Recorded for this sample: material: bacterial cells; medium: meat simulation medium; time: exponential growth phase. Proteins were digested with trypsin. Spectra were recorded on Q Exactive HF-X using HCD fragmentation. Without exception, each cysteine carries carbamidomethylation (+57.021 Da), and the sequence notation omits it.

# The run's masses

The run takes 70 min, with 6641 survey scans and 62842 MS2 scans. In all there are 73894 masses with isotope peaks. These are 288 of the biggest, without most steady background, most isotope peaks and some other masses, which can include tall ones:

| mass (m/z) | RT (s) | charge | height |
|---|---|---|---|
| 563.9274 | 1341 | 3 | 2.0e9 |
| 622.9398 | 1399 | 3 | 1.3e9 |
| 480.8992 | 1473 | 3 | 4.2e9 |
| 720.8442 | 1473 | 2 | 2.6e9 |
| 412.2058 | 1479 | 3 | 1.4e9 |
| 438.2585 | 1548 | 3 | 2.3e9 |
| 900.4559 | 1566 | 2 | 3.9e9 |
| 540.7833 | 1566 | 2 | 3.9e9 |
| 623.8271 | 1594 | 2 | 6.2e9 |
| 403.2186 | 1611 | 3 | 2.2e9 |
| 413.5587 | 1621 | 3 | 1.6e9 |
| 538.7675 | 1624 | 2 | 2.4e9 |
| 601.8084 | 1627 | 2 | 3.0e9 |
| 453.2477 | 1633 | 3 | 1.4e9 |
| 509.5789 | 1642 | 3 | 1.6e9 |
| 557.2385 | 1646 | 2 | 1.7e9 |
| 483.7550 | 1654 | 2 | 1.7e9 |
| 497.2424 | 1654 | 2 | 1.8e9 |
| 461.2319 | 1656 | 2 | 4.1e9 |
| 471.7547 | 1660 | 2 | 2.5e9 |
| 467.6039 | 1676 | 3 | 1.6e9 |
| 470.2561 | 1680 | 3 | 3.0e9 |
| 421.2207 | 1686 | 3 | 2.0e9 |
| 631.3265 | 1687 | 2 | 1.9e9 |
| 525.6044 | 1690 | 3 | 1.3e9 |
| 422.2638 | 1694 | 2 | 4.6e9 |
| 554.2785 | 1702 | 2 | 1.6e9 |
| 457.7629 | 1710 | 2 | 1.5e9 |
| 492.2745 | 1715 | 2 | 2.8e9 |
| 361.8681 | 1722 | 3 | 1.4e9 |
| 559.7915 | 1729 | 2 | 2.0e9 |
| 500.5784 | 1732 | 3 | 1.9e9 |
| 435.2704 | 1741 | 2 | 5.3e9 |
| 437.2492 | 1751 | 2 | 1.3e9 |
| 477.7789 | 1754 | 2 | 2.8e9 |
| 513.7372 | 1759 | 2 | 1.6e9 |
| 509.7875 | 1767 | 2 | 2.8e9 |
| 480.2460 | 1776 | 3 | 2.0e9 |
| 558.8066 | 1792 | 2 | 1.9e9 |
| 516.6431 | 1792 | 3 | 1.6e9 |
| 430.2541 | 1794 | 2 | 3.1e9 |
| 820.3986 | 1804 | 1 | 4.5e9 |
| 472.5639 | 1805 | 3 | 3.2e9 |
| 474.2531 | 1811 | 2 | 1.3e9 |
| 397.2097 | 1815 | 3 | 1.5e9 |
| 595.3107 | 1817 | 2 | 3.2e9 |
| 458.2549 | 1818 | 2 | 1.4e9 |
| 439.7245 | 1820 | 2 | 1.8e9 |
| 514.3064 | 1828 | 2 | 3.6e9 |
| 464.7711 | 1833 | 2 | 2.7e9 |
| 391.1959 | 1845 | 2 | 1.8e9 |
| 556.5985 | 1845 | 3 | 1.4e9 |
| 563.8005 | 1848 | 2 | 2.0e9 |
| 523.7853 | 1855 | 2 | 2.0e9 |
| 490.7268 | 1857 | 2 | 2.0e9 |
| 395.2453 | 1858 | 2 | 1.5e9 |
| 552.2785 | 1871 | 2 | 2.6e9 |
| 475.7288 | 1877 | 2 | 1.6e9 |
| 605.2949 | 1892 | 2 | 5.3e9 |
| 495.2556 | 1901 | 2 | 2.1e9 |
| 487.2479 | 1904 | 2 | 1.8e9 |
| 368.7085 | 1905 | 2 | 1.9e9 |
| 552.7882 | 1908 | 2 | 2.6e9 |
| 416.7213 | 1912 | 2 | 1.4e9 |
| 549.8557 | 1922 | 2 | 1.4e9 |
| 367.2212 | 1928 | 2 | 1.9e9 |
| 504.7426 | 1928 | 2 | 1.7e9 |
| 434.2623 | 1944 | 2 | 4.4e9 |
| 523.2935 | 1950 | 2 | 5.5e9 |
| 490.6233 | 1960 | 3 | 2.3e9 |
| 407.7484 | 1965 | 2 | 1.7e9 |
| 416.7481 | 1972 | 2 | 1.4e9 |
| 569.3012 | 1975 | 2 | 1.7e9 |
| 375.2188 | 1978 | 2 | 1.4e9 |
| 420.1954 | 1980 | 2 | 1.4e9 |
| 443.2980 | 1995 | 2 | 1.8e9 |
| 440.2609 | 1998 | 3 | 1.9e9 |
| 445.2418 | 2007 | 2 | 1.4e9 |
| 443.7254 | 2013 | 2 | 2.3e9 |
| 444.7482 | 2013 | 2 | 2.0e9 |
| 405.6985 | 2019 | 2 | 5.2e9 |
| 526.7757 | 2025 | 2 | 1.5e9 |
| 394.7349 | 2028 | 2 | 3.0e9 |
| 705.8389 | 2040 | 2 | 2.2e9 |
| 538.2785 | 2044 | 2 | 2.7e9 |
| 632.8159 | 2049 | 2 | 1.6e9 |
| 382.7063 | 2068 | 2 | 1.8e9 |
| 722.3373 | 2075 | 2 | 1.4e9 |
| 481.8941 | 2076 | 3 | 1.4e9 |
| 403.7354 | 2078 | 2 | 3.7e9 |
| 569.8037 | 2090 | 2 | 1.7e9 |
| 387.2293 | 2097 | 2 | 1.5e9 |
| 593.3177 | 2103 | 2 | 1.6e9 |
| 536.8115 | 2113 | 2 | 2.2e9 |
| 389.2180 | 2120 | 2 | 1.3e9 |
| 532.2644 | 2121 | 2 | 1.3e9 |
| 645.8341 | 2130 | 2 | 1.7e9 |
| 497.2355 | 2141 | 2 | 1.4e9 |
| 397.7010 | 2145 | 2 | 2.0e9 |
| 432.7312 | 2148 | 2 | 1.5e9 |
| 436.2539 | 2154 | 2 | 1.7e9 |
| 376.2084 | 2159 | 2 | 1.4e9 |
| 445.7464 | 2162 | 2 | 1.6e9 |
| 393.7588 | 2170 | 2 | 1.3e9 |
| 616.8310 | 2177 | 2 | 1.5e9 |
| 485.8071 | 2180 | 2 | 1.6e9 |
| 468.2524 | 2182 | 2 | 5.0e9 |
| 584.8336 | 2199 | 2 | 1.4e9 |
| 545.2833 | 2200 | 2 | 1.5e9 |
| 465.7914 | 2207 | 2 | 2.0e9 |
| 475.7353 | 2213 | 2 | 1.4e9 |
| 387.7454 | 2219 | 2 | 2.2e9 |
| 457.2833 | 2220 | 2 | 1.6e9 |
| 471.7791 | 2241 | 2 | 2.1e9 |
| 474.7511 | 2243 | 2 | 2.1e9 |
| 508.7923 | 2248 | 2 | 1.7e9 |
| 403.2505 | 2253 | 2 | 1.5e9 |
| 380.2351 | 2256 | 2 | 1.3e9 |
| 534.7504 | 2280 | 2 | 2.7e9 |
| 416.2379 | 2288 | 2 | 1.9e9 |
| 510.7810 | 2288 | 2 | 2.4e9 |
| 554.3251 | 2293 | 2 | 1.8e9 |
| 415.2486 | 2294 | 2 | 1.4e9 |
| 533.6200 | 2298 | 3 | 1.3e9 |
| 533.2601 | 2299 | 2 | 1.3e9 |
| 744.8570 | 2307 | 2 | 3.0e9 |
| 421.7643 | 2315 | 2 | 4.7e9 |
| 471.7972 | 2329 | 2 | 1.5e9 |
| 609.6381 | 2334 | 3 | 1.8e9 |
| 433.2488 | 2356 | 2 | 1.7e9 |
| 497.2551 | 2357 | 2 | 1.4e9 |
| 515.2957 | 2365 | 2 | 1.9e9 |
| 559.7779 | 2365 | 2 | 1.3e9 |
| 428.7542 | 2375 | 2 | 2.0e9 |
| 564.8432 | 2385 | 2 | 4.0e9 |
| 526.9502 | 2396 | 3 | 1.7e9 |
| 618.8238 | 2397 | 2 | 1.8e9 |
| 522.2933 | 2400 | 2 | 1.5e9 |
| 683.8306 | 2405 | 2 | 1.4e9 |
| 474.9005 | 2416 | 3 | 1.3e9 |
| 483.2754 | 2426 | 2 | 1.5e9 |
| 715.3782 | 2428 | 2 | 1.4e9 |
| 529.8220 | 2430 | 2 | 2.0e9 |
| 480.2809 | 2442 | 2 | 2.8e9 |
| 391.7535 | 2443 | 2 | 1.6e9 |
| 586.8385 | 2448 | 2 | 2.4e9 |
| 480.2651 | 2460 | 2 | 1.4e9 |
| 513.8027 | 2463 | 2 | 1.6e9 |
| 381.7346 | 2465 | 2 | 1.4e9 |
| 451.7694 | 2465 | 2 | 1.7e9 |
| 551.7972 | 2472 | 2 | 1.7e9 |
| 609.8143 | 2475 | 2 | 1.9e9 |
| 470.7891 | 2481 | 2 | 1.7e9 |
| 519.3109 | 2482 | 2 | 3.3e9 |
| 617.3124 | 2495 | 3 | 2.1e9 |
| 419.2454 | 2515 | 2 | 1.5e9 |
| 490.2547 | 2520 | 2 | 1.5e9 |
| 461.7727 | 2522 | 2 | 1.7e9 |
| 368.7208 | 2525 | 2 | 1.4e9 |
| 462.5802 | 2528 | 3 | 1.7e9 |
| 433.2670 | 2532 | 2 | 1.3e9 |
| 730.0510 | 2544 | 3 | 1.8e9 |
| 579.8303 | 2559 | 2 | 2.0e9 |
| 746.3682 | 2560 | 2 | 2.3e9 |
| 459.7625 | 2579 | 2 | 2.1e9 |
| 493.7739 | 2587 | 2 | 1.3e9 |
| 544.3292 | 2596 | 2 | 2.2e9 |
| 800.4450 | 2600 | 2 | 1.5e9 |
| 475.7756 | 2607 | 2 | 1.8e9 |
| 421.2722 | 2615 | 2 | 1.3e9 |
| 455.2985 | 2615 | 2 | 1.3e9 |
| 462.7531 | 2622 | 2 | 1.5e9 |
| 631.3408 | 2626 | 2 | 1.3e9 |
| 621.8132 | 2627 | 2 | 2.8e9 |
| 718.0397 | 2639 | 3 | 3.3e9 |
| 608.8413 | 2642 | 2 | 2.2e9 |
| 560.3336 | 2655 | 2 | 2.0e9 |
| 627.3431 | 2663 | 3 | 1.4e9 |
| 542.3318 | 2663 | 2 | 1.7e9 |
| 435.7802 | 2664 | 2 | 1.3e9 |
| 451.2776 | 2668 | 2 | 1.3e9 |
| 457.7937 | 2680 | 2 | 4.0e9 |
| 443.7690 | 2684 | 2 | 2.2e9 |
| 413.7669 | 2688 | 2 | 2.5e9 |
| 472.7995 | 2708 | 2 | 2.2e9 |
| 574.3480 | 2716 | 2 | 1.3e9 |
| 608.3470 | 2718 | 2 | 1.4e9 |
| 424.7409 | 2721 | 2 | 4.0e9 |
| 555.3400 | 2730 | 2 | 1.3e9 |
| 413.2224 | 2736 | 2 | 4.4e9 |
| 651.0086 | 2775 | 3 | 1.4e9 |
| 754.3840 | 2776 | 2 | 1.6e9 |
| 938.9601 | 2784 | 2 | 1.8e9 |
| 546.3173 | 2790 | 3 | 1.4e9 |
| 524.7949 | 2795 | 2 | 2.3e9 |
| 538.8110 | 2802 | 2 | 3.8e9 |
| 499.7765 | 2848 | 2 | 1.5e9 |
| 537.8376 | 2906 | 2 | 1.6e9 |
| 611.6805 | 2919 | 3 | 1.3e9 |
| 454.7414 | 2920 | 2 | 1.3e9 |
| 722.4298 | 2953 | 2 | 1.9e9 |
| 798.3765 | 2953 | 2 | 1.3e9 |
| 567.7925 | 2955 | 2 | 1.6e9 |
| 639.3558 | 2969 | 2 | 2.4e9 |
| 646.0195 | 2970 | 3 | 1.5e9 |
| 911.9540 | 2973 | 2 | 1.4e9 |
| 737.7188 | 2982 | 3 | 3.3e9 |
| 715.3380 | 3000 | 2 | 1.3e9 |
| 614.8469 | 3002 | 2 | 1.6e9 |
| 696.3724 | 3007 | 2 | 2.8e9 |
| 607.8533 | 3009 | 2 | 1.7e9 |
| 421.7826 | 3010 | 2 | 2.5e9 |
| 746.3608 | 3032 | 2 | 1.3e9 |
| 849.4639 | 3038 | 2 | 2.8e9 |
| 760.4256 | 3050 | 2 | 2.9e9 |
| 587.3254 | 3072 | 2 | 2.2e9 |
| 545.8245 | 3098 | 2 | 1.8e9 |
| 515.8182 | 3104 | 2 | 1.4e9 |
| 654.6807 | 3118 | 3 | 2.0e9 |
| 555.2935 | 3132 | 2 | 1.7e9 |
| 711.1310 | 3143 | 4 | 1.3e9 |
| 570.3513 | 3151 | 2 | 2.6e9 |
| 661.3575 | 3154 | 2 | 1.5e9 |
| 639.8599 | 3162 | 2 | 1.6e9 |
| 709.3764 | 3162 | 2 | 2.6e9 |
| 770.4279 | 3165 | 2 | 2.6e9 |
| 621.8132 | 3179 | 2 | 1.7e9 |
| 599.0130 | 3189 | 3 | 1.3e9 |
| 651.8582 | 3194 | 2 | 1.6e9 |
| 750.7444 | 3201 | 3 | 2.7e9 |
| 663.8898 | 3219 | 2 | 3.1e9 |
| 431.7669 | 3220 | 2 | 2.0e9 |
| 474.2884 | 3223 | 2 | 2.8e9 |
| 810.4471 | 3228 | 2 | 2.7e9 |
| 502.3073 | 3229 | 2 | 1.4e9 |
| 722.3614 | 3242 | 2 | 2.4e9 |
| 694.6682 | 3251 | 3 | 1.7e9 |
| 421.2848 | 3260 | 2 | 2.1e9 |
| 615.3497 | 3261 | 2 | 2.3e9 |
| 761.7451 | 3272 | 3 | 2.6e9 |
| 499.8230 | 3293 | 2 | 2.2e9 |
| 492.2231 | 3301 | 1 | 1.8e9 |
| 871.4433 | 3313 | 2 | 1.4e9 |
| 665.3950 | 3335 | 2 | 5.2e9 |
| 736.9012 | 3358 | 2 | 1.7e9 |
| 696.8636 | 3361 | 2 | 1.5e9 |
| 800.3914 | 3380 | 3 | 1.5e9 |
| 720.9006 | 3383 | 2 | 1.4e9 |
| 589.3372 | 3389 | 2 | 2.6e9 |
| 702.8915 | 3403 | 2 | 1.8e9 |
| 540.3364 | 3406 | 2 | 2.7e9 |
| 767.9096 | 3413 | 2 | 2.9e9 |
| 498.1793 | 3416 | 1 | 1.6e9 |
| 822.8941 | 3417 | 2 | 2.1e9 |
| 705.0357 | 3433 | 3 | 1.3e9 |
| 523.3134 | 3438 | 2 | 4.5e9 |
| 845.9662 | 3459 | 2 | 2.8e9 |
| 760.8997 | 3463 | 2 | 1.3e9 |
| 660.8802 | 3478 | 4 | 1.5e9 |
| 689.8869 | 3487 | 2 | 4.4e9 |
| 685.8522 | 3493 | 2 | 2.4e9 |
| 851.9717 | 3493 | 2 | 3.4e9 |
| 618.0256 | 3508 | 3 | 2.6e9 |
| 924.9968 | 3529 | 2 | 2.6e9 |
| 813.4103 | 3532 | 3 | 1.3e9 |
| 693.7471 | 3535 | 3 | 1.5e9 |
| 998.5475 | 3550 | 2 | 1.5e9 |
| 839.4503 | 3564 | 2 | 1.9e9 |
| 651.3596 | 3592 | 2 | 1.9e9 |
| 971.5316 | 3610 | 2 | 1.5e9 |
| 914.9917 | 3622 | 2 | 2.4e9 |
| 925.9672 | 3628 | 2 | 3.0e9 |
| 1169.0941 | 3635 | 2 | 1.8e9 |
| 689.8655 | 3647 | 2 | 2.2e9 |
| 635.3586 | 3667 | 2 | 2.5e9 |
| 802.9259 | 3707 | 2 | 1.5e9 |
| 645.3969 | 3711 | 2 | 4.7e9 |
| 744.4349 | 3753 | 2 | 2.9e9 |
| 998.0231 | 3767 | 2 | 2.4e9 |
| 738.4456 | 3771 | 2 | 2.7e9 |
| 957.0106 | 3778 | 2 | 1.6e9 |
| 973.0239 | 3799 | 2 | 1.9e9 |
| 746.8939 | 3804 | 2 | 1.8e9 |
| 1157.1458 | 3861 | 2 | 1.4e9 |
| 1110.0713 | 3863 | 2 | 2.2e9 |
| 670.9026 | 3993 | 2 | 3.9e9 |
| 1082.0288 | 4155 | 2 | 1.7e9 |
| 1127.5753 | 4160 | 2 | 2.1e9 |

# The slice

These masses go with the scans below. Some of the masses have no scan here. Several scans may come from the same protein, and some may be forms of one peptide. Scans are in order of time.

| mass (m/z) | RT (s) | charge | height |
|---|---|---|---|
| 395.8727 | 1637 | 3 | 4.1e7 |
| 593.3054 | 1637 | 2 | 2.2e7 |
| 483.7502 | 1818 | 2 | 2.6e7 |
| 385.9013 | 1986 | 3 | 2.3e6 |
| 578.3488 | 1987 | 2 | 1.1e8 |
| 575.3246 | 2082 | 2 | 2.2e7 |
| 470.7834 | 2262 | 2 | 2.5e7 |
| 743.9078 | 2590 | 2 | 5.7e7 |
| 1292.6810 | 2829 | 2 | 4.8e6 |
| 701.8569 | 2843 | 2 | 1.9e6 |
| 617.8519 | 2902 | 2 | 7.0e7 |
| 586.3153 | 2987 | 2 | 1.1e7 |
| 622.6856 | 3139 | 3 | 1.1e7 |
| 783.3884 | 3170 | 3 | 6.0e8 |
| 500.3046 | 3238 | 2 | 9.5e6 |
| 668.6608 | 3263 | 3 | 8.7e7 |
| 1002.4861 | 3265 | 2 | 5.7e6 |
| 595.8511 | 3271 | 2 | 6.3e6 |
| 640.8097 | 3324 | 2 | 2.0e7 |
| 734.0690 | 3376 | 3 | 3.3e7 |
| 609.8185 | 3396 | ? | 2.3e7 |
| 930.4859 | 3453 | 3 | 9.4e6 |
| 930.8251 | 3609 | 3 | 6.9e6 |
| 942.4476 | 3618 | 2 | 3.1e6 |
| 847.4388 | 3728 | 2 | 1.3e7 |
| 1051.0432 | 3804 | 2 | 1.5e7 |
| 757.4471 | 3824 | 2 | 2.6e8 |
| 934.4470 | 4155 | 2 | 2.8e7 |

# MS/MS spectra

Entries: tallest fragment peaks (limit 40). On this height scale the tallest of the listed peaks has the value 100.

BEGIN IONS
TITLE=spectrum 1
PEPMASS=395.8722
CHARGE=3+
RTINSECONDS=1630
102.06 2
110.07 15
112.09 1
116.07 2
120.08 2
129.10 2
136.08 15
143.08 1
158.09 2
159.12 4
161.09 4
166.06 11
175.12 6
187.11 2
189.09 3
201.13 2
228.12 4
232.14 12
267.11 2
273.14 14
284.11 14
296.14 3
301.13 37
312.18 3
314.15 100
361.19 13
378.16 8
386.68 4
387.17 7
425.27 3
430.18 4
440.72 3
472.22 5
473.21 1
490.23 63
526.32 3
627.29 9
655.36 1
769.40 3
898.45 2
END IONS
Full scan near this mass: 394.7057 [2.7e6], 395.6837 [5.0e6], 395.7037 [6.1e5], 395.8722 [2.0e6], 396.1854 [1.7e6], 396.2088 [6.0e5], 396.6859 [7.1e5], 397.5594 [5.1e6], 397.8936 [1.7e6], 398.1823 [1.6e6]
What each peak is: 175.12: y1+ | 312.18: y2+ | 425.27: y3+ | 526.32: y4+ | 655.36: y5+ | 769.40: y6+ | 898.45: y7+ | 189.09: b2+ | 158.09: y1-NH3+ | 440.72: y7-H2O++ | 161.09: a2+ | 102.06: Imm-E | 110.07: Imm-H | 112.09: Imm-R-NH3
Proposed sequence: TSVENETLHR (probable, 90%)
Source protein: Cof-type HAD-IIB family hydrolase (RAK27_00680, A0AAW9JXT6)

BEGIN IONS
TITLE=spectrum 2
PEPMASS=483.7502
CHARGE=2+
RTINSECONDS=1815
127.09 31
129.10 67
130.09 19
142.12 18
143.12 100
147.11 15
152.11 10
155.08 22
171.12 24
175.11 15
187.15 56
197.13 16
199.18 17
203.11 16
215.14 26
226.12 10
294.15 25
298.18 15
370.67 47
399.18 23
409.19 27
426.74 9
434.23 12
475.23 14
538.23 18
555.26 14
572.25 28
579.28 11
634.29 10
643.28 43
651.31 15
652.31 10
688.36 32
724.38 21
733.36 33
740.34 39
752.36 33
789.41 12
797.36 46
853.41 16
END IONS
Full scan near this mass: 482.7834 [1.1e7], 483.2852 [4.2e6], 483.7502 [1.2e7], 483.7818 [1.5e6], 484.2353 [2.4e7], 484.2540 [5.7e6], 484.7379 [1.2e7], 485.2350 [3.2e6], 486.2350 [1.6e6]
What each peak is: 147.11: y1+ | 294.15: y2+ | 409.19: y3+ | 538.23: y4+ | 651.31: y5+ | 752.36: y6+ | 853.41: y7+ | 215.14: b2+ | 129.10: y1-H2O+ | 130.09: y1-NH3+ | 688.36: y6-CH4SO+ | 789.41: y7-CH4SO+ | 197.13: b2-H2O+ | 298.18: b3-H2O+ | 187.15: a2+
Proposed sequence: LTTLEDM[Oxidation]K (confident, 99%)
Source protein: pyridoxal kinase (pdxK, A0AAW9K2D8)
Probably mixed in: GIGPAYM[Oxidation]DK (2+), giving 171.12: b2+ | 572.25: y4+ | 643.28: y5+ | 740.34: y6+ | 797.36: y7+

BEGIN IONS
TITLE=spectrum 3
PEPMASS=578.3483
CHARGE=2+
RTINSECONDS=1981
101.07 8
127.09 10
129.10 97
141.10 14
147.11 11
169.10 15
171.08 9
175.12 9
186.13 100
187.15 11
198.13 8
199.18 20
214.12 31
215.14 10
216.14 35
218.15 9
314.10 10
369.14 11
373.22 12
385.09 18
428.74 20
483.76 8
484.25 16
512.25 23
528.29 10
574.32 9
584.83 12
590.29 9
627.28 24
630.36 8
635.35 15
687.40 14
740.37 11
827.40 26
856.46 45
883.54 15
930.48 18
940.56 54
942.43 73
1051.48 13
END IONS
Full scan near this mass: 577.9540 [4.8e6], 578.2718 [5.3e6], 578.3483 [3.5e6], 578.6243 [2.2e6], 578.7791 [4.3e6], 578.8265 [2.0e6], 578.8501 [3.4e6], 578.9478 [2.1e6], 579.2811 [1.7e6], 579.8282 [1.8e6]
What each peak is: 147.11: y1+ | 218.15: y2+ | 574.32: y5+ | 883.54: y8+ | 940.56: y9+ | 216.14: b2+ | 129.10: y1-H2O+ | 198.13: b2-H2O+
Proposed sequence: SKGPVINEIAK (confident, 99%)
Source protein: Bifunctional oligoribonuclease/PAP phosphatase NrnA (RAK27_06335, A0AAW9K178)

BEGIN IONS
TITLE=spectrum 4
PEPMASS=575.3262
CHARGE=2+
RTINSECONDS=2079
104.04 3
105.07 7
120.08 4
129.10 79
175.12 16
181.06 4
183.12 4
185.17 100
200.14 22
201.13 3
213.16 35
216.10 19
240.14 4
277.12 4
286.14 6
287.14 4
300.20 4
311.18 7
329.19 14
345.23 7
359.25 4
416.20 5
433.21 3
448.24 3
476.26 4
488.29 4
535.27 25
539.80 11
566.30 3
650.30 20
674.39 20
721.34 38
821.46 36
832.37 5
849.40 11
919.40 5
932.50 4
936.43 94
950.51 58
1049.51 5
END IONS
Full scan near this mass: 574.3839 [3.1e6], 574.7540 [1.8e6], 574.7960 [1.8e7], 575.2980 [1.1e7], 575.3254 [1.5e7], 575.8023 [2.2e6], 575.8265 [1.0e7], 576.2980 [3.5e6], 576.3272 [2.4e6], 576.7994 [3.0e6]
What each peak is: 175.12: y1+ | 359.25: y3+ | 488.29: y4+ | 674.39: y6+ | 821.46: y7+ | 950.51: y8+ | 539.80: y9++ | 200.14: b2+ | 329.19: b3+ | 476.26: b4+ | 932.50: y8-H2O+ | 183.12: b2-NH3+ | 311.18: b3-H2O+ | 120.08: Imm-F
Proposed sequence: AKEFVSEAIR (confident, 99%)
Source protein: pyridoxal kinase (pdxK, A0AAW9K2D8)
Probably mixed in: VISQADSSWR (2+), giving 213.16: b2+ | 300.20: b3+ | 535.27: y4+ | 650.30: y5+ | 721.34: y6+ | 849.40: y7+ | 936.43: y8+ | 1049.51: y9+

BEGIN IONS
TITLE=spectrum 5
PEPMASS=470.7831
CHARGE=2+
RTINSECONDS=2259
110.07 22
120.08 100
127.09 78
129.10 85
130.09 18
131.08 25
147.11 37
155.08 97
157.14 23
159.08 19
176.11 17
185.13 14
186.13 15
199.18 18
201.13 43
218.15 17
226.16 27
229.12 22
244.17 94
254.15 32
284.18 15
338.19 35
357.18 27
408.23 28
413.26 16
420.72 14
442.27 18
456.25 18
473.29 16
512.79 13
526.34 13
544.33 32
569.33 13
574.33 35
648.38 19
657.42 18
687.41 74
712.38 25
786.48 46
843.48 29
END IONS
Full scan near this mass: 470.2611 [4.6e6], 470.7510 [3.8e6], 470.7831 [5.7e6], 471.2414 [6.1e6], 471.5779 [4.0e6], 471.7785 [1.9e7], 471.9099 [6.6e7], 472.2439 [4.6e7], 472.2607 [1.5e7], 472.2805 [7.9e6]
Relative to scan 3, this peptide measures about 215.13 Da lighter. Recurring here: that scan's y1+, y2+ and y5+.
What each peak is: 147.11: y1+ | 218.15: y2+ | 574.33: y5+ | 687.41: y6+ | 786.48: y7+ | 442.27: y8++ | 155.08: b2+ | 254.15: b3+ | 129.10: y1-H2O+ | 130.09: y1-NH3+ | 201.13: y2-NH3+ | 127.09: a2+ | 226.16: a3+ | 357.18: internal INE | 456.25: internal VINE
Proposed sequence: GPVINEIAK (confident, 99%)
Source protein: Bifunctional oligoribonuclease/PAP phosphatase NrnA (RAK27_06335, A0AAW9K178)
Probably mixed in: VGELAANIR (2+), giving 473.29: y4+ | 544.33: y5+ | 657.42: y6+ | 843.48: y8+

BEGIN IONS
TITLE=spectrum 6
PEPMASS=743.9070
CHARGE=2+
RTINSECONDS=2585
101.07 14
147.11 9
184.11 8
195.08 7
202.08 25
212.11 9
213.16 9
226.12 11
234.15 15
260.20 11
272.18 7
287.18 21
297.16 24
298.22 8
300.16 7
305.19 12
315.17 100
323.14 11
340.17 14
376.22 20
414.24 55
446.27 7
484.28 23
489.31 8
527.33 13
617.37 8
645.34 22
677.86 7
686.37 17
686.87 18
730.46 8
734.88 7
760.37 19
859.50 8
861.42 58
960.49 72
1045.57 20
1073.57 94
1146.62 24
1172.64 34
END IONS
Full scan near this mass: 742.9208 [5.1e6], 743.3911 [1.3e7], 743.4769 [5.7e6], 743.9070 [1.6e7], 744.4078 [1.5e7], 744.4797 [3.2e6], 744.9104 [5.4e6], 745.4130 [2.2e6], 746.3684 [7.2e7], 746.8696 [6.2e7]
What each peak is: 272.18: y2+ | 645.34: y6+ | 760.37: y7+ | 861.42: y8+ | 960.49: y9+ | 1073.57: y10+ | 1172.64: y11+ | 202.08: b2+ | 315.17: b3+ | 414.24: b4+ | 527.33: b5+ | 297.16: b3-H2O+ | 287.18: a3+ | 213.16: internal LV
Proposed sequence: NSLVIVTDTANSPR (confident, 99%)
Source protein: Bifunctional oligoribonuclease/PAP phosphatase NrnA (RAK27_06335, A0AAW9K178)

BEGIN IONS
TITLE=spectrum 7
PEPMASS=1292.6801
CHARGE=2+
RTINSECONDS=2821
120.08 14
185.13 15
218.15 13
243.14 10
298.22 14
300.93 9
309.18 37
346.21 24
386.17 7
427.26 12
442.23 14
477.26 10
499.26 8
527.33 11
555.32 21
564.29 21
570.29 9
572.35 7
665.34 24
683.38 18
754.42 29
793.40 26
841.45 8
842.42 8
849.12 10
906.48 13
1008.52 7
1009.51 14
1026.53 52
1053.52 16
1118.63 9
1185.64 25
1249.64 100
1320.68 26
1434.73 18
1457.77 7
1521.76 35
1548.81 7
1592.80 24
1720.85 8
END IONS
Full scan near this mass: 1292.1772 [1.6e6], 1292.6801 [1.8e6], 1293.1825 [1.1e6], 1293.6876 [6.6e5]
What each peak is: no assignments
Proposed sequence: unidentified

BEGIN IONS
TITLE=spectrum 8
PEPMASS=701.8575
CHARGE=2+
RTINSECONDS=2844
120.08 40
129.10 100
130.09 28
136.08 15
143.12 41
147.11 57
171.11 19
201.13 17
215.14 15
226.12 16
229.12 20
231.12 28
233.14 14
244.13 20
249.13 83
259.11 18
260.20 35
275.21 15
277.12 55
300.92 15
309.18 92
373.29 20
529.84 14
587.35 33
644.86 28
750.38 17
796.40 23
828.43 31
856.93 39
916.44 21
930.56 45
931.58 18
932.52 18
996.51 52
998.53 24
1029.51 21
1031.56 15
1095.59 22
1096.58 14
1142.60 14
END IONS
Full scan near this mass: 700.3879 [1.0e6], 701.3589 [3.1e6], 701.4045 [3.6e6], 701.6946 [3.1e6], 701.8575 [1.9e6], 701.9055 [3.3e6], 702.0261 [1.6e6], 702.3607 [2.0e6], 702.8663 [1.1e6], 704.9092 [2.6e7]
What each peak is: no assignments
Proposed sequence: no peptide assigned

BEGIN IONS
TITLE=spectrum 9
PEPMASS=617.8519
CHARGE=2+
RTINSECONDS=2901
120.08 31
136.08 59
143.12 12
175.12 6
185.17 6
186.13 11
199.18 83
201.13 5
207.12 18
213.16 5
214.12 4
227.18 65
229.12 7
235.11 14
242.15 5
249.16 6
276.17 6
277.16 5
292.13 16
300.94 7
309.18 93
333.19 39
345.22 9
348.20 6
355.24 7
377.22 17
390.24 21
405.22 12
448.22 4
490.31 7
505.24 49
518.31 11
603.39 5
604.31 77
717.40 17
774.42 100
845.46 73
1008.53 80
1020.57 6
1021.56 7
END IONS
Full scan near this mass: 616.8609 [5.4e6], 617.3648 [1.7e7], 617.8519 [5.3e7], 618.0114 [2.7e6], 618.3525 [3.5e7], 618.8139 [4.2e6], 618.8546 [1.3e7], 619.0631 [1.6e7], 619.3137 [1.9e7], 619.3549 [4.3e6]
What each peak is: 175.12: y1+ | 333.19: y3+ | 448.22: y4+ | 505.24: y5+ | 604.31: y6+ | 717.40: y7+ | 774.42: y8+ | 845.46: y9+ | 1008.53: y10+ | 227.18: b2+ | 390.24: b3+ | 518.31: b5+ | 199.18: a2+ | 490.31: a5+ | 185.17: internal IV-CO | 207.12: internal YA-CO | 213.16: internal IV | 235.11: internal YA | 242.15: internal AGI | 249.16: internal LY-CO | 277.16: internal LY | 292.13: internal YAG | 348.20: internal LYA | 405.22: internal LYAG | 136.08: Imm-Y
Proposed sequence: LLYAGIVGDTGR (confident, 99%)
Source protein: Bifunctional oligoribonuclease/PAP phosphatase NrnA (RAK27_06335, A0AAW9K178)

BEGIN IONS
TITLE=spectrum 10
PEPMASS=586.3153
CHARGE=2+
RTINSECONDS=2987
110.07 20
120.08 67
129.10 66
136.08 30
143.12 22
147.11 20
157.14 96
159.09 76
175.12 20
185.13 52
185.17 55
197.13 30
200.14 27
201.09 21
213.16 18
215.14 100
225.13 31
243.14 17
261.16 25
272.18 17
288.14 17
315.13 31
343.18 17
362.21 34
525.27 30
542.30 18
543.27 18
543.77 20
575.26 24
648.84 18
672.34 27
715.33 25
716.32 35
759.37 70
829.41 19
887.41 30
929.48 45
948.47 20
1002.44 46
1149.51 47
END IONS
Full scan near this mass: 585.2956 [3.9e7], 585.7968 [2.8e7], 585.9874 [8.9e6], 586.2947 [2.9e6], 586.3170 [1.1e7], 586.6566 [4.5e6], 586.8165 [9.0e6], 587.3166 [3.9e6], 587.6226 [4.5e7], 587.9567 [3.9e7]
What each peak is: 147.11: y1+ | 261.16: y2+ | 362.21: y3+ | 525.27: y4+ | 672.34: y5+ | 759.37: y6+ | 929.48: y8+ | 243.14: b2+ | 129.10: y1-H2O+ | 225.13: b2-H2O+ | 215.14: a2+ | 120.08: Imm-F | 136.08: Imm-Y
Proposed sequence: ELGLSFYTNK (probable, 90%)
Source protein: Cof-type HAD-IIB family hydrolase (RAK27_00680, A0AAW9JXT6)

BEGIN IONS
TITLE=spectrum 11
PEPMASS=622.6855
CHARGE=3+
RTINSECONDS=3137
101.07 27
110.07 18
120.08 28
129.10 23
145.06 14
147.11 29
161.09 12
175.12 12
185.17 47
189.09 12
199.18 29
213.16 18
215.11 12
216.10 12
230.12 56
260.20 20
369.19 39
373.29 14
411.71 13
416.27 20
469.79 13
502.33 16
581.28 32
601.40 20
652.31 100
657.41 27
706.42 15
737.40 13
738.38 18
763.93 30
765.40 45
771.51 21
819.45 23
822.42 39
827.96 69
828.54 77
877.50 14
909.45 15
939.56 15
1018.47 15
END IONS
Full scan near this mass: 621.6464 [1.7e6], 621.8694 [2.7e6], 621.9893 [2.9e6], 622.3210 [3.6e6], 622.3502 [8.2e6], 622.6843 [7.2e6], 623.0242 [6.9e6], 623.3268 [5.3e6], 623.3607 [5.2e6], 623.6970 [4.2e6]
What each peak is: 147.11: y1+ | 260.20: y2+ | 373.29: y3+ | 502.33: y4+ | 601.40: y5+ | 771.51: y7+ | 828.54: y8+ | 369.19: b3+ | 581.28: b5+ | 652.31: b6+ | 765.40: b7+ | 822.42: b8+ | 411.71: b8++ | 909.45: b9+ | 129.10: y1-H2O+ | 939.56: y9-NH3+ | 469.79: y9-H2O++ | 737.40: a7+ | 101.07: Imm-Q
Proposed sequence: RPDPDALGSQGGLVEILK via the M+1 peak (confident, 99%)
Source protein: Bifunctional oligoribonuclease/PAP phosphatase NrnA (RAK27_06335, A0AAW9K178)

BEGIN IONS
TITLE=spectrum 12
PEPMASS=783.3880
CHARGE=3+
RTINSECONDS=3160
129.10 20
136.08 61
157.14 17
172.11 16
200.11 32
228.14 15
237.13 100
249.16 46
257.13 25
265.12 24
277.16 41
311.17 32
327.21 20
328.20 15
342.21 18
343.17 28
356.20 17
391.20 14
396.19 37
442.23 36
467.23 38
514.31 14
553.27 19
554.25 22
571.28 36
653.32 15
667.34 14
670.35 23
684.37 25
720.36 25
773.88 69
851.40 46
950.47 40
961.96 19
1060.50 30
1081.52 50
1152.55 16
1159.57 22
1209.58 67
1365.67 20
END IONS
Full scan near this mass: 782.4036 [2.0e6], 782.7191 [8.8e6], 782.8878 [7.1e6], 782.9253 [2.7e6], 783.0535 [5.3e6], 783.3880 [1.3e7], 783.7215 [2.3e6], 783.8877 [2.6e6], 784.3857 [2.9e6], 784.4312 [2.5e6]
What each peak is: no assignments
Proposed sequence: none found

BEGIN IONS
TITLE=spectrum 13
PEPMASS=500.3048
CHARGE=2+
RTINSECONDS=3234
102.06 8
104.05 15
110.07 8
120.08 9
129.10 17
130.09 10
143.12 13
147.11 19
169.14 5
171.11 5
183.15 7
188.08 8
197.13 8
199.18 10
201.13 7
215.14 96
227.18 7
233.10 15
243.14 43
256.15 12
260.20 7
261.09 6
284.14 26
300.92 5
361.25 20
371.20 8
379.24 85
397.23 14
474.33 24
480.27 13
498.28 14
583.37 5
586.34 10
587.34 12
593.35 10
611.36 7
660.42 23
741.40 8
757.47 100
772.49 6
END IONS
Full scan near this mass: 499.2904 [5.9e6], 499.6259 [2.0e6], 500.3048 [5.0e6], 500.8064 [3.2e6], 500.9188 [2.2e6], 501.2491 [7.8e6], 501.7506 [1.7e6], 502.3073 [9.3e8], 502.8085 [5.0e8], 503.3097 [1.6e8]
What each peak is: 147.11: y1+ | 260.20: y2+ | 361.25: y3+ | 474.33: y4+ | 660.42: y5+ | 757.47: y6+ | 379.24: y6++ | 243.14: b2+ | 129.10: y1-H2O+ | 130.09: y1-NH3+ | 215.14: a2+ | 256.15: internal PW-CO | 284.14: internal PW | 397.23: internal PWL | 498.28: internal PWLT | 611.36: internal PWLTL | 102.06: Imm-E
Proposed sequence: IEPWLTLK (confident, 99%)
Source protein: Post-transcriptional regulator (RAK27_06365, A0AAW9K083)

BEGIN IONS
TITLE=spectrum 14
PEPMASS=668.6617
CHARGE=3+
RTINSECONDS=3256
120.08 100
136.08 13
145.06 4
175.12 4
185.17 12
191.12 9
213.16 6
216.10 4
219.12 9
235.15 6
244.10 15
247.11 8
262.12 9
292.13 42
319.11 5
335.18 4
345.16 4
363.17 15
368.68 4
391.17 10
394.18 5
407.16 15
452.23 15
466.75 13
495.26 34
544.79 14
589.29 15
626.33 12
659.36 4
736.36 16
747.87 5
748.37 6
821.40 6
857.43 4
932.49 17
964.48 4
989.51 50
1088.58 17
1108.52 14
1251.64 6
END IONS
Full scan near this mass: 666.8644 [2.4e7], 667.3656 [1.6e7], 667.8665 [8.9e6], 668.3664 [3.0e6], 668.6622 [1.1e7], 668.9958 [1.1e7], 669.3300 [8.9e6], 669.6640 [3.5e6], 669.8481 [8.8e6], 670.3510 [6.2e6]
What each peak is: 175.12: y1+ | 452.23: y4+ | 589.29: y5+ | 736.36: y6+ | 368.68: y6++ | 932.49: y8+ | 466.75: y8++ | 989.51: y9+ | 495.26: y9++ | 1088.58: y10+ | 544.79: y10++ | 1251.64: y11+ | 626.33: y11++ | 747.87: y13++ | 821.40: y14++ | 145.06: b2+ | 292.13: b3+ | 363.17: b4+ | 345.16: b4-H2O+ | 335.18: a4+ | 191.12: internal FA-CO | 216.10: internal NE-CO | 219.12: internal FA | 244.10: internal NE | 262.12: internal FN | 391.17: internal FNE | 407.16: internal NEY | 120.08: Imm-F | 136.08: Imm-Y | 748.37: y13++ M+1
Proposed sequence: SGFAFNEYVGPVFHGGYR (confident, 99%)
Source protein: pyridoxal kinase (pdxK, A0AAW9K2D8)

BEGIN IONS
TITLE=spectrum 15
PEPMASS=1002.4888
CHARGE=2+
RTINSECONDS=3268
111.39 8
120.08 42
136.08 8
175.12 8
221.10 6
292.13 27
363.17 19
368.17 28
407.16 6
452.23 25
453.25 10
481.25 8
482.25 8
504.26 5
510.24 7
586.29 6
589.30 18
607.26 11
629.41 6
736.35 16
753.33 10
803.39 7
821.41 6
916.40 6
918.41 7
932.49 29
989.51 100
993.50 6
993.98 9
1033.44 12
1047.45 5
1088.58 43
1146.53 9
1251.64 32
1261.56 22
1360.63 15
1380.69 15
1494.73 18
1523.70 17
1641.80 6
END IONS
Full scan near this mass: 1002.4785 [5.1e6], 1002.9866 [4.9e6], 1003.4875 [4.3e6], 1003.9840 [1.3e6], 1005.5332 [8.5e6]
Same neutral mass as scan 14, at another charge and at about the same time. Recurring here: scan 14's b4+, y1+, y4+, y8+, y9+, y10+, y11+ and y14++.
What each peak is: 175.12: y1+ | 452.23: y4+ | 932.49: y8+ | 989.51: y9+ | 1088.58: y10+ | 1251.64: y11+ | 1380.69: y12+ | 1494.73: y13+ | 1641.80: y14+ | 821.41: y14++ | 292.13: b3+ | 363.17: b4+ | 510.24: b5+ | 753.33: b7+ | 916.40: b8+ | 607.26: b6-NH3+ | 482.25: a5+ | 993.98: precursor-NH3++ | 221.10: internal GY | 407.16: internal NEY | 120.08: Imm-F | 136.08: Imm-Y
Proposed sequence: SGFAFNEYVGPVFHGGYR (confident, 99%)
Source protein: pyridoxal kinase (pdxK, A0AAW9K2D8)

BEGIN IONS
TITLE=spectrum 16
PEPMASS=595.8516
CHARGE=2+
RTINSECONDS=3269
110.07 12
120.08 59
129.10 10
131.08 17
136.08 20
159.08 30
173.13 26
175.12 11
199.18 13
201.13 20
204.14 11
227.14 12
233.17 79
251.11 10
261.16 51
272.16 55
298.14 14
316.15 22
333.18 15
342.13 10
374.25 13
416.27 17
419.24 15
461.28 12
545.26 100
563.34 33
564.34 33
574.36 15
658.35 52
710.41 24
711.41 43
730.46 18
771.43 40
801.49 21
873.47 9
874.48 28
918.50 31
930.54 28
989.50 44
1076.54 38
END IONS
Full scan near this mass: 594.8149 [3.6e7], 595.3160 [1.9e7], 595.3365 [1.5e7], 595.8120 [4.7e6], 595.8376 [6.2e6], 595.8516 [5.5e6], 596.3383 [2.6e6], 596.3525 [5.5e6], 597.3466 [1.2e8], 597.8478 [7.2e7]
What each peak is: 204.14: y2+ | 461.28: y5+ | 574.36: y6+ | 730.46: y8+ | 801.49: y9+ | 930.54: y10+ | 261.16: b2+ | 874.48: b9+ | 129.10: y1-H2O+ | 233.17: a2+ | 120.08: Imm-F
Proposed sequence: LFEAGVLSGLGK (confident, 99%)
Source protein: pyridoxal kinase (pdxK, A0AAW9K2D8)

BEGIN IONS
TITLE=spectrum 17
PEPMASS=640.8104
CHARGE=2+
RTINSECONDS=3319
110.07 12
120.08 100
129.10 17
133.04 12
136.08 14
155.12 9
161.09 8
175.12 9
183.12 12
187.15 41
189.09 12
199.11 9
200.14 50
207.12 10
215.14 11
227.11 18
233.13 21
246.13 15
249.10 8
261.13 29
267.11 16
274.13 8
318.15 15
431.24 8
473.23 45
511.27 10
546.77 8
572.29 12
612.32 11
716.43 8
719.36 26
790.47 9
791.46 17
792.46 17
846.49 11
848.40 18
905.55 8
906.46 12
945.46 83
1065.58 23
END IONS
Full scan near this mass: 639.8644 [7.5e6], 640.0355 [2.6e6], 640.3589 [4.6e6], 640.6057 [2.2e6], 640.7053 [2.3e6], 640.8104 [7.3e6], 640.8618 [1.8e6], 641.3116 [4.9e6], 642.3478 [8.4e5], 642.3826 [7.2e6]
What each peak is: 175.12: y1+ | 572.29: y4+ | 719.36: y5+ | 848.40: y6+ | 945.46: y7+ | 473.23: y7++ | 546.77: y8++ | 189.09: b2+ | 318.15: b3-H2O+ | 161.09: a2+ | 199.11: internal PE-CO | 227.11: internal PE | 120.08: Imm-F | 136.08: Imm-Y
Proposed sequence: TSFPEFSFYR (confident, 99%)
Source protein: Cof-type HAD-IIB family hydrolase (RAK27_00680, A0AAW9JXT6)

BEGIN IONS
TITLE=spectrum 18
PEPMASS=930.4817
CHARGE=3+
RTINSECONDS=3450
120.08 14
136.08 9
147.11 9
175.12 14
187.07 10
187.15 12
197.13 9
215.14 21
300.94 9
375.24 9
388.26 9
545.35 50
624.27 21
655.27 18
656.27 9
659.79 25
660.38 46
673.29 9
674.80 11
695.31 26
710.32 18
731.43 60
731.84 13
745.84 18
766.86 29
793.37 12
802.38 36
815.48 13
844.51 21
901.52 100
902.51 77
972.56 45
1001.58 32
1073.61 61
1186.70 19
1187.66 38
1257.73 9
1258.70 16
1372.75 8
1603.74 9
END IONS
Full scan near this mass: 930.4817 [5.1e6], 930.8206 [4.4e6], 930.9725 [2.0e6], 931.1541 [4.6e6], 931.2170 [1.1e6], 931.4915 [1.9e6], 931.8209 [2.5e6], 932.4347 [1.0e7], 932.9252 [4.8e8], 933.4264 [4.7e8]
What each peak is: 175.12: y1+ | 375.24: y3+ | 545.35: y5+ | 901.52: y9+ | 972.56: y10+ | 1073.61: y11+ | 1186.70: y12+ | 1257.73: y13+ | 215.14: b2+ | 766.86: b15++ | 1603.74: b16+ | 802.38: b16++ | 197.13: b2-H2O+ | 793.37: b16-H2O++ | 187.15: a2+ | 187.07: internal AN[Deamidated] | 120.08: Imm-F | 136.08: Imm-Y
Proposed sequence: ITPAYNHGAGCTFAAAITAGLAN[Deamidated]GLTVR (probable, 90%)
Source protein: pyridoxal kinase (pdxK, A0AAW9K2D8)

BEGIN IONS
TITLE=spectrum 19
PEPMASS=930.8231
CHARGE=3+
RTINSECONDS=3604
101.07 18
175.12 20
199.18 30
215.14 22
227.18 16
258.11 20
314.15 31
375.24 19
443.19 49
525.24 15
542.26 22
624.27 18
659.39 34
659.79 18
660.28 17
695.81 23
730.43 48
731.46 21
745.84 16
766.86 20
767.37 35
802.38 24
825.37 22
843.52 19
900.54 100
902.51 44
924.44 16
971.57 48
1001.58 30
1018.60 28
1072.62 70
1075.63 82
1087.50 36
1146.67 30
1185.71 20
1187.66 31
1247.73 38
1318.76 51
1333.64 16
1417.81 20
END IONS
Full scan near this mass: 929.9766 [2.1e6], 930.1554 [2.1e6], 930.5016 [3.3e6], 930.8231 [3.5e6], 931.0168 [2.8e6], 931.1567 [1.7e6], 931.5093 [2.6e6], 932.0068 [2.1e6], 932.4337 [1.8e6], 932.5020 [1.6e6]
What each peak is: 175.12: y1+ | 375.24: y3+ | 659.39: y6+ | 730.43: y7+ | 843.52: y8+ | 900.54: y9+ | 971.57: y10+ | 1072.62: y11+ | 1185.71: y12+ | 215.14: b2+ | 766.86: b15++ | 802.38: b16++ | 767.37: b15++ M+1
Proposed sequence: ITPAYNHGAGCTFAAAITAGLANGLTVR via the M+2 peak (probable, 90%)
Source protein: pyridoxal kinase (pdxK, A0AAW9K2D8)

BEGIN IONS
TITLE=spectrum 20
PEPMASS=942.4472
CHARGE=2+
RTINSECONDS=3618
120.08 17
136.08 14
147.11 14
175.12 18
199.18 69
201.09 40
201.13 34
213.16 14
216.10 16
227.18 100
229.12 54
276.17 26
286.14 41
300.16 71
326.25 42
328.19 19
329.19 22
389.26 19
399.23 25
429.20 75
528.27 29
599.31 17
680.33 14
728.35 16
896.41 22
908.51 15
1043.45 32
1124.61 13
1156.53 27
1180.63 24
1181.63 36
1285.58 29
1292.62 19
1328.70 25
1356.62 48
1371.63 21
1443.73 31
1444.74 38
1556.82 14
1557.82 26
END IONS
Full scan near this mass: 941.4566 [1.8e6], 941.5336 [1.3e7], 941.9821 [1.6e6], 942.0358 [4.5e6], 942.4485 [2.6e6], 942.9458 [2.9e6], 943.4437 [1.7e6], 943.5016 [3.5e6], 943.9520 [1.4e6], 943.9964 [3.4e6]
What each peak is: 147.11: y1+ | 680.33: y6+ | 896.41: y8+ | 1043.45: y9+ | 1156.53: y10+ | 1285.58: y11+ | 1356.62: y12+ | 229.12: b2+ | 300.16: b3+ | 429.20: b4+ | 528.27: b5+ | 599.31: b6+ | 1292.62: y12-CH4SO+ | 201.13: a2+ | 201.09: internal AE | 120.08: Imm-F
Proposed sequence: DLAEVAEIM[Oxidation]SEFDEAAK (confident, 99%)
Source protein: Bifunctional oligoribonuclease/PAP phosphatase NrnA (RAK27_06335, A0AAW9K178)

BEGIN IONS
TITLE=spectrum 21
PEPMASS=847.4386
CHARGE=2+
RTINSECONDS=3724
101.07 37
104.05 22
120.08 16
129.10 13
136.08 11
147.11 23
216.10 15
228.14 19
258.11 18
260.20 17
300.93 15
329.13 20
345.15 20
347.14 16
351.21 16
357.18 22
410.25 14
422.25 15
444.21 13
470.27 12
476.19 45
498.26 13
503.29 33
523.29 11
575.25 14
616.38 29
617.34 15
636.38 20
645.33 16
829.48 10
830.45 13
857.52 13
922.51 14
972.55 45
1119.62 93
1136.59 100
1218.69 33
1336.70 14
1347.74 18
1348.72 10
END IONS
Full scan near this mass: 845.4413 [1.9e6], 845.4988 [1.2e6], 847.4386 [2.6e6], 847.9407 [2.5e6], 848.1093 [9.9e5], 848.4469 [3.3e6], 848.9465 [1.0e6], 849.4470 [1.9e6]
What each peak is: 147.11: y1+ | 260.20: y2+ | 503.29: y4+ | 616.38: y5+ | 857.52: y7+ | 972.55: y8+ | 1119.62: y9+ | 1218.69: y10+ | 1347.74: y11+ | 347.14: b3+ | 476.19: b4+ | 575.25: b5+ | 129.10: y1-H2O+ | 329.13: b3-H2O+ | 216.10: internal SQ | 228.14: internal LN | 258.11: internal QE | 345.15: internal SQE | 357.18: internal QEV | 444.21: internal SQEV | 470.27: internal DQIL | 101.07: Imm-Q | 104.05: Imm-M | 120.08: Imm-F
Proposed sequence: MSQEVFDQILNEIK (confident, 99%)
Source protein: Bifunctional oligoribonuclease/PAP phosphatase NrnA (RAK27_06335, A0AAW9K178)

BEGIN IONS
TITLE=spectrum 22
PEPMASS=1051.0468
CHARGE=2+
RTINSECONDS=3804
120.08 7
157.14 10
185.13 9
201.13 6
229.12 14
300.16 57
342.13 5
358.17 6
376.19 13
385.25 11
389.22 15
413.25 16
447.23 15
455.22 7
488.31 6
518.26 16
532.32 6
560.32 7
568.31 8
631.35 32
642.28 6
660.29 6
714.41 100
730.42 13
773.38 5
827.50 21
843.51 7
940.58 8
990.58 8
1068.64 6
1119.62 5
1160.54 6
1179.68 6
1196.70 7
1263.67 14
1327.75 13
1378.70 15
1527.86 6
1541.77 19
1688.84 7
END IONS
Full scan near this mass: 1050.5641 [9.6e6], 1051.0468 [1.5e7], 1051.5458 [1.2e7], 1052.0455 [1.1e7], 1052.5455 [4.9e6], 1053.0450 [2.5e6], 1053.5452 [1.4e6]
What each peak is: 389.22: y3+ | 518.26: y4+ | 631.35: y5+ | 730.42: y6+ | 843.51: y7+ | 990.58: y8+ | 1119.62: y9+ | 1263.67: y11+ | 1378.70: y12+ | 1541.77: y13+ | 1688.84: y14+ | 185.13: b2+ | 300.16: b3+ | 413.25: b4+ | 560.32: b5+ | 157.14: a2+ | 385.25: a4+ | 532.32: a5+ | 376.19: internal DLF | 120.08: Imm-F
Proposed sequence: AIDLFYDGSEFLVLENQK (confident, 99%)
Source protein: pyridoxal kinase (pdxK, A0AAW9K2D8)
Probably mixed in: IDESQSLMQQIIPEDLLK (2+), giving 229.12: b2+ | 358.17: b3+ | 488.31: y4+ | 714.41: y6+ | 773.38: b7+ | 827.50: y7+ | 940.58: y8+ | 1068.64: y9+ | 1160.54: b10+ | 1196.70: y10+ | 1327.75: y11+ | 1527.86: y13+

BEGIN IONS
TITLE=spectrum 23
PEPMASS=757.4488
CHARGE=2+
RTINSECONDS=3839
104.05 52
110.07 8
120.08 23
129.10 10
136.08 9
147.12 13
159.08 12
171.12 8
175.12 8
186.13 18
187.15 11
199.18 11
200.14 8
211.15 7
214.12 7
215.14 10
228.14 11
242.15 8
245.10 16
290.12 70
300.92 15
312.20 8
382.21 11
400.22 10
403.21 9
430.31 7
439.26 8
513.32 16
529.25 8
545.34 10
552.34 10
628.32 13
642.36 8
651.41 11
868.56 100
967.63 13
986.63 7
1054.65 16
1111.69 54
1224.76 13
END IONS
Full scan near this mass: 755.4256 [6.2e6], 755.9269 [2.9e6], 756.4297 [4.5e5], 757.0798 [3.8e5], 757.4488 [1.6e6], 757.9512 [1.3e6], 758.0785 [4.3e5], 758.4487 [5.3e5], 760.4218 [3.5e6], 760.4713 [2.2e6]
What each peak is: 147.12: y1+ | 430.31: y4+ | 545.34: y5+ | 868.56: y8+ | 967.63: y9+ | 1054.65: y10+ | 1111.69: y11+ | 1224.76: y12+ | 159.08: b2+ | 290.12: b3+ | 403.21: b4+ | 129.10: y1-H2O+ | 200.14: y2-H2O+ | 529.25: b6-H2O+ | 628.32: b7-H2O+ | 171.12: internal LG | 211.15: internal PI | 439.26: internal PIID | 651.41: internal PIIDLV | 104.05: Imm-M
Proposed sequence: TGMLGSVPIIDLVAK (confident, 99%)
Source protein: pyridoxal kinase (pdxK, A0AAW9K2D8)

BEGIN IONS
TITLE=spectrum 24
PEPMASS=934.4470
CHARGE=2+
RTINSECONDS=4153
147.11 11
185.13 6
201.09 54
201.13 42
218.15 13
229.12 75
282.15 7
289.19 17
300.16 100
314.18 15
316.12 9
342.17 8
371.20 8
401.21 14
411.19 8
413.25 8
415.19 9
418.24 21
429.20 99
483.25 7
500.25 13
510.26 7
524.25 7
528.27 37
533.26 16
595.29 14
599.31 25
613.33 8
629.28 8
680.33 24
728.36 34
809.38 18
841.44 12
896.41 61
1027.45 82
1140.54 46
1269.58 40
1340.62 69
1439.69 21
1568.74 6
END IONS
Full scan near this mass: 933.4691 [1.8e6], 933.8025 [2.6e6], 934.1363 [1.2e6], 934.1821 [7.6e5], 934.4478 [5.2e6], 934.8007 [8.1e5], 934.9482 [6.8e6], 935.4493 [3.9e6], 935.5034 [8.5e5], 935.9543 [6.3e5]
Against scan 20, the neutral mass is about 16.00 Da lighter. The peaks in common include that scan's b2+, b3+, b4+, b5+, b6+, y1+, y6+ and y8+. Shifted by that mass: scan 20's y9+ to 1027.45, y10+ to 1140.54, y11+ to 1269.58, y12+ to 1340.62.
What each peak is: 147.11: y1+ | 218.15: y2+ | 289.19: y3+ | 418.24: y4+ | 533.26: y5+ | 680.33: y6+ | 809.38: y7+ | 896.41: y8+ | 1027.45: y9+ | 1140.54: y10+ | 1269.58: y11+ | 1340.62: y12+ | 1439.69: y13+ | 1568.74: y14+ | 229.12: b2+ | 300.16: b3+ | 429.20: b4+ | 528.27: b5+ | 599.31: b6+ | 728.36: b7+ | 841.44: b8+ | 401.21: y4-NH3+ | 282.15: b3-H2O+ | 411.19: b4-H2O+ | 510.26: b5-H2O+ | 201.13: a2+ | 185.13: internal LA | 201.09: internal AE | 314.18: internal LAE | 316.12: internal DEA | 371.20: internal AEVA | 413.25: internal LAEV
Proposed sequence: DLAEVAEIMSEFDEAAK (confident, 99%)
Source protein: Bifunctional oligoribonuclease/PAP phosphatase NrnA (RAK27_06335, A0AAW9K178)

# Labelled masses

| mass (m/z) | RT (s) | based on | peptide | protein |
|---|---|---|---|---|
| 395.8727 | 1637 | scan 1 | TSVENETLHR | Cof-type HAD-IIB family hydrolase (A0AAW9JXT6) |
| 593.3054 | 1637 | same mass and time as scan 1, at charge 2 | TSVENETLHR | Cof-type HAD-IIB family hydrolase (A0AAW9JXT6) |
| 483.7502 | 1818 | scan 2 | LTTLEDM[Oxidation]K | pdxK |
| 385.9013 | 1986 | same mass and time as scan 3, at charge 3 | SKGPVINEIAK | Bifunctional oligoribonuclease/PAP phosphatase NrnA (A0AAW9K178) |
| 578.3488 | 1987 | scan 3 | SKGPVINEIAK | Bifunctional oligoribonuclease/PAP phosphatase NrnA (A0AAW9K178) |
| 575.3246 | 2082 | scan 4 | AKEFVSEAIR | pdxK |
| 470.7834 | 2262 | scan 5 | GPVINEIAK | Bifunctional oligoribonuclease/PAP phosphatase NrnA (A0AAW9K178) |
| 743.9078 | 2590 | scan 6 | NSLVIVTDTANSPR | Bifunctional oligoribonuclease/PAP phosphatase NrnA (A0AAW9K178) |
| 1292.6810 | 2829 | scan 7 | no label | - |
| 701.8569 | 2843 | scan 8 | no label | - |
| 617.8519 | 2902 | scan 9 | LLYAGIVGDTGR | Bifunctional oligoribonuclease/PAP phosphatase NrnA (A0AAW9K178) |
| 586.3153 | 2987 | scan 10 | ELGLSFYTNK | Cof-type HAD-IIB family hydrolase (A0AAW9JXT6) |
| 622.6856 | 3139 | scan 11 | RPDPDALGSQGGLVEILK via the M+1 peak | Bifunctional oligoribonuclease/PAP phosphatase NrnA (A0AAW9K178) |
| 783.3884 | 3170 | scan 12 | no label | - |
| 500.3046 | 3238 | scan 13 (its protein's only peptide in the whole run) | IEPWLTLK | Post-transcriptional regulator (A0AAW9K083) (rests on one peptide) |
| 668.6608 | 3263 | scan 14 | SGFAFNEYVGPVFHGGYR | pdxK |
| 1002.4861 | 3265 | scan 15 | SGFAFNEYVGPVFHGGYR | pdxK |
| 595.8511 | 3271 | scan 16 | LFEAGVLSGLGK | pdxK |
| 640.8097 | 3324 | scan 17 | TSFPEFSFYR | Cof-type HAD-IIB family hydrolase (A0AAW9JXT6) |
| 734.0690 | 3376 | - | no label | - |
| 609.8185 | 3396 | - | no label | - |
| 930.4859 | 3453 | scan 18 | ITPAYNHGAGCTFAAAITAGLAN[Deamidated]GLTVR | pdxK |
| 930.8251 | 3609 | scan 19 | ITPAYNHGAGCTFAAAITAGLANGLTVR via the M+2 peak | pdxK |
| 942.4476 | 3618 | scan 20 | DLAEVAEIM[Oxidation]SEFDEAAK | Bifunctional oligoribonuclease/PAP phosphatase NrnA (A0AAW9K178) |
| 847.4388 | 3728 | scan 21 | MSQEVFDQILNEIK | Bifunctional oligoribonuclease/PAP phosphatase NrnA (A0AAW9K178) |
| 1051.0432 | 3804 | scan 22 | AIDLFYDGSEFLVLENQK | pdxK |
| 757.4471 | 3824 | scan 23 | TGMLGSVPIIDLVAK | pdxK |
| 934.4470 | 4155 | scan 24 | DLAEVAEIMSEFDEAAK | Bifunctional oligoribonuclease/PAP phosphatase NrnA (A0AAW9K178) |

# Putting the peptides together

- Scans 1, 10 and 17: 3 peptides of Cof-type HAD-IIB family hydrolase (RAK27_00680, A0AAW9JXT6). These scans cover residues 99-108, 112-121 and 161-170 of its 258 residues.
- Scans 2, 4, 14, 15, 16, 18, 19, 22 and 23: 7 peptides of pyridoxal kinase (pdxK, A0AAW9K2D8). These scans cover residues 81-95, 143-162, 189-234 and 240-267 of its 274 residues.
- Scans 3, 5, 6, 9, 11, 20, 21 and 24: 7 peptides of Bifunctional oligoribonuclease/PAP phosphatase NrnA (RAK27_06335, A0AAW9K178). These scans cover residues 1-14, 26-43, 77-90, 151-162, 271-281 and 298-314 of its 318 residues.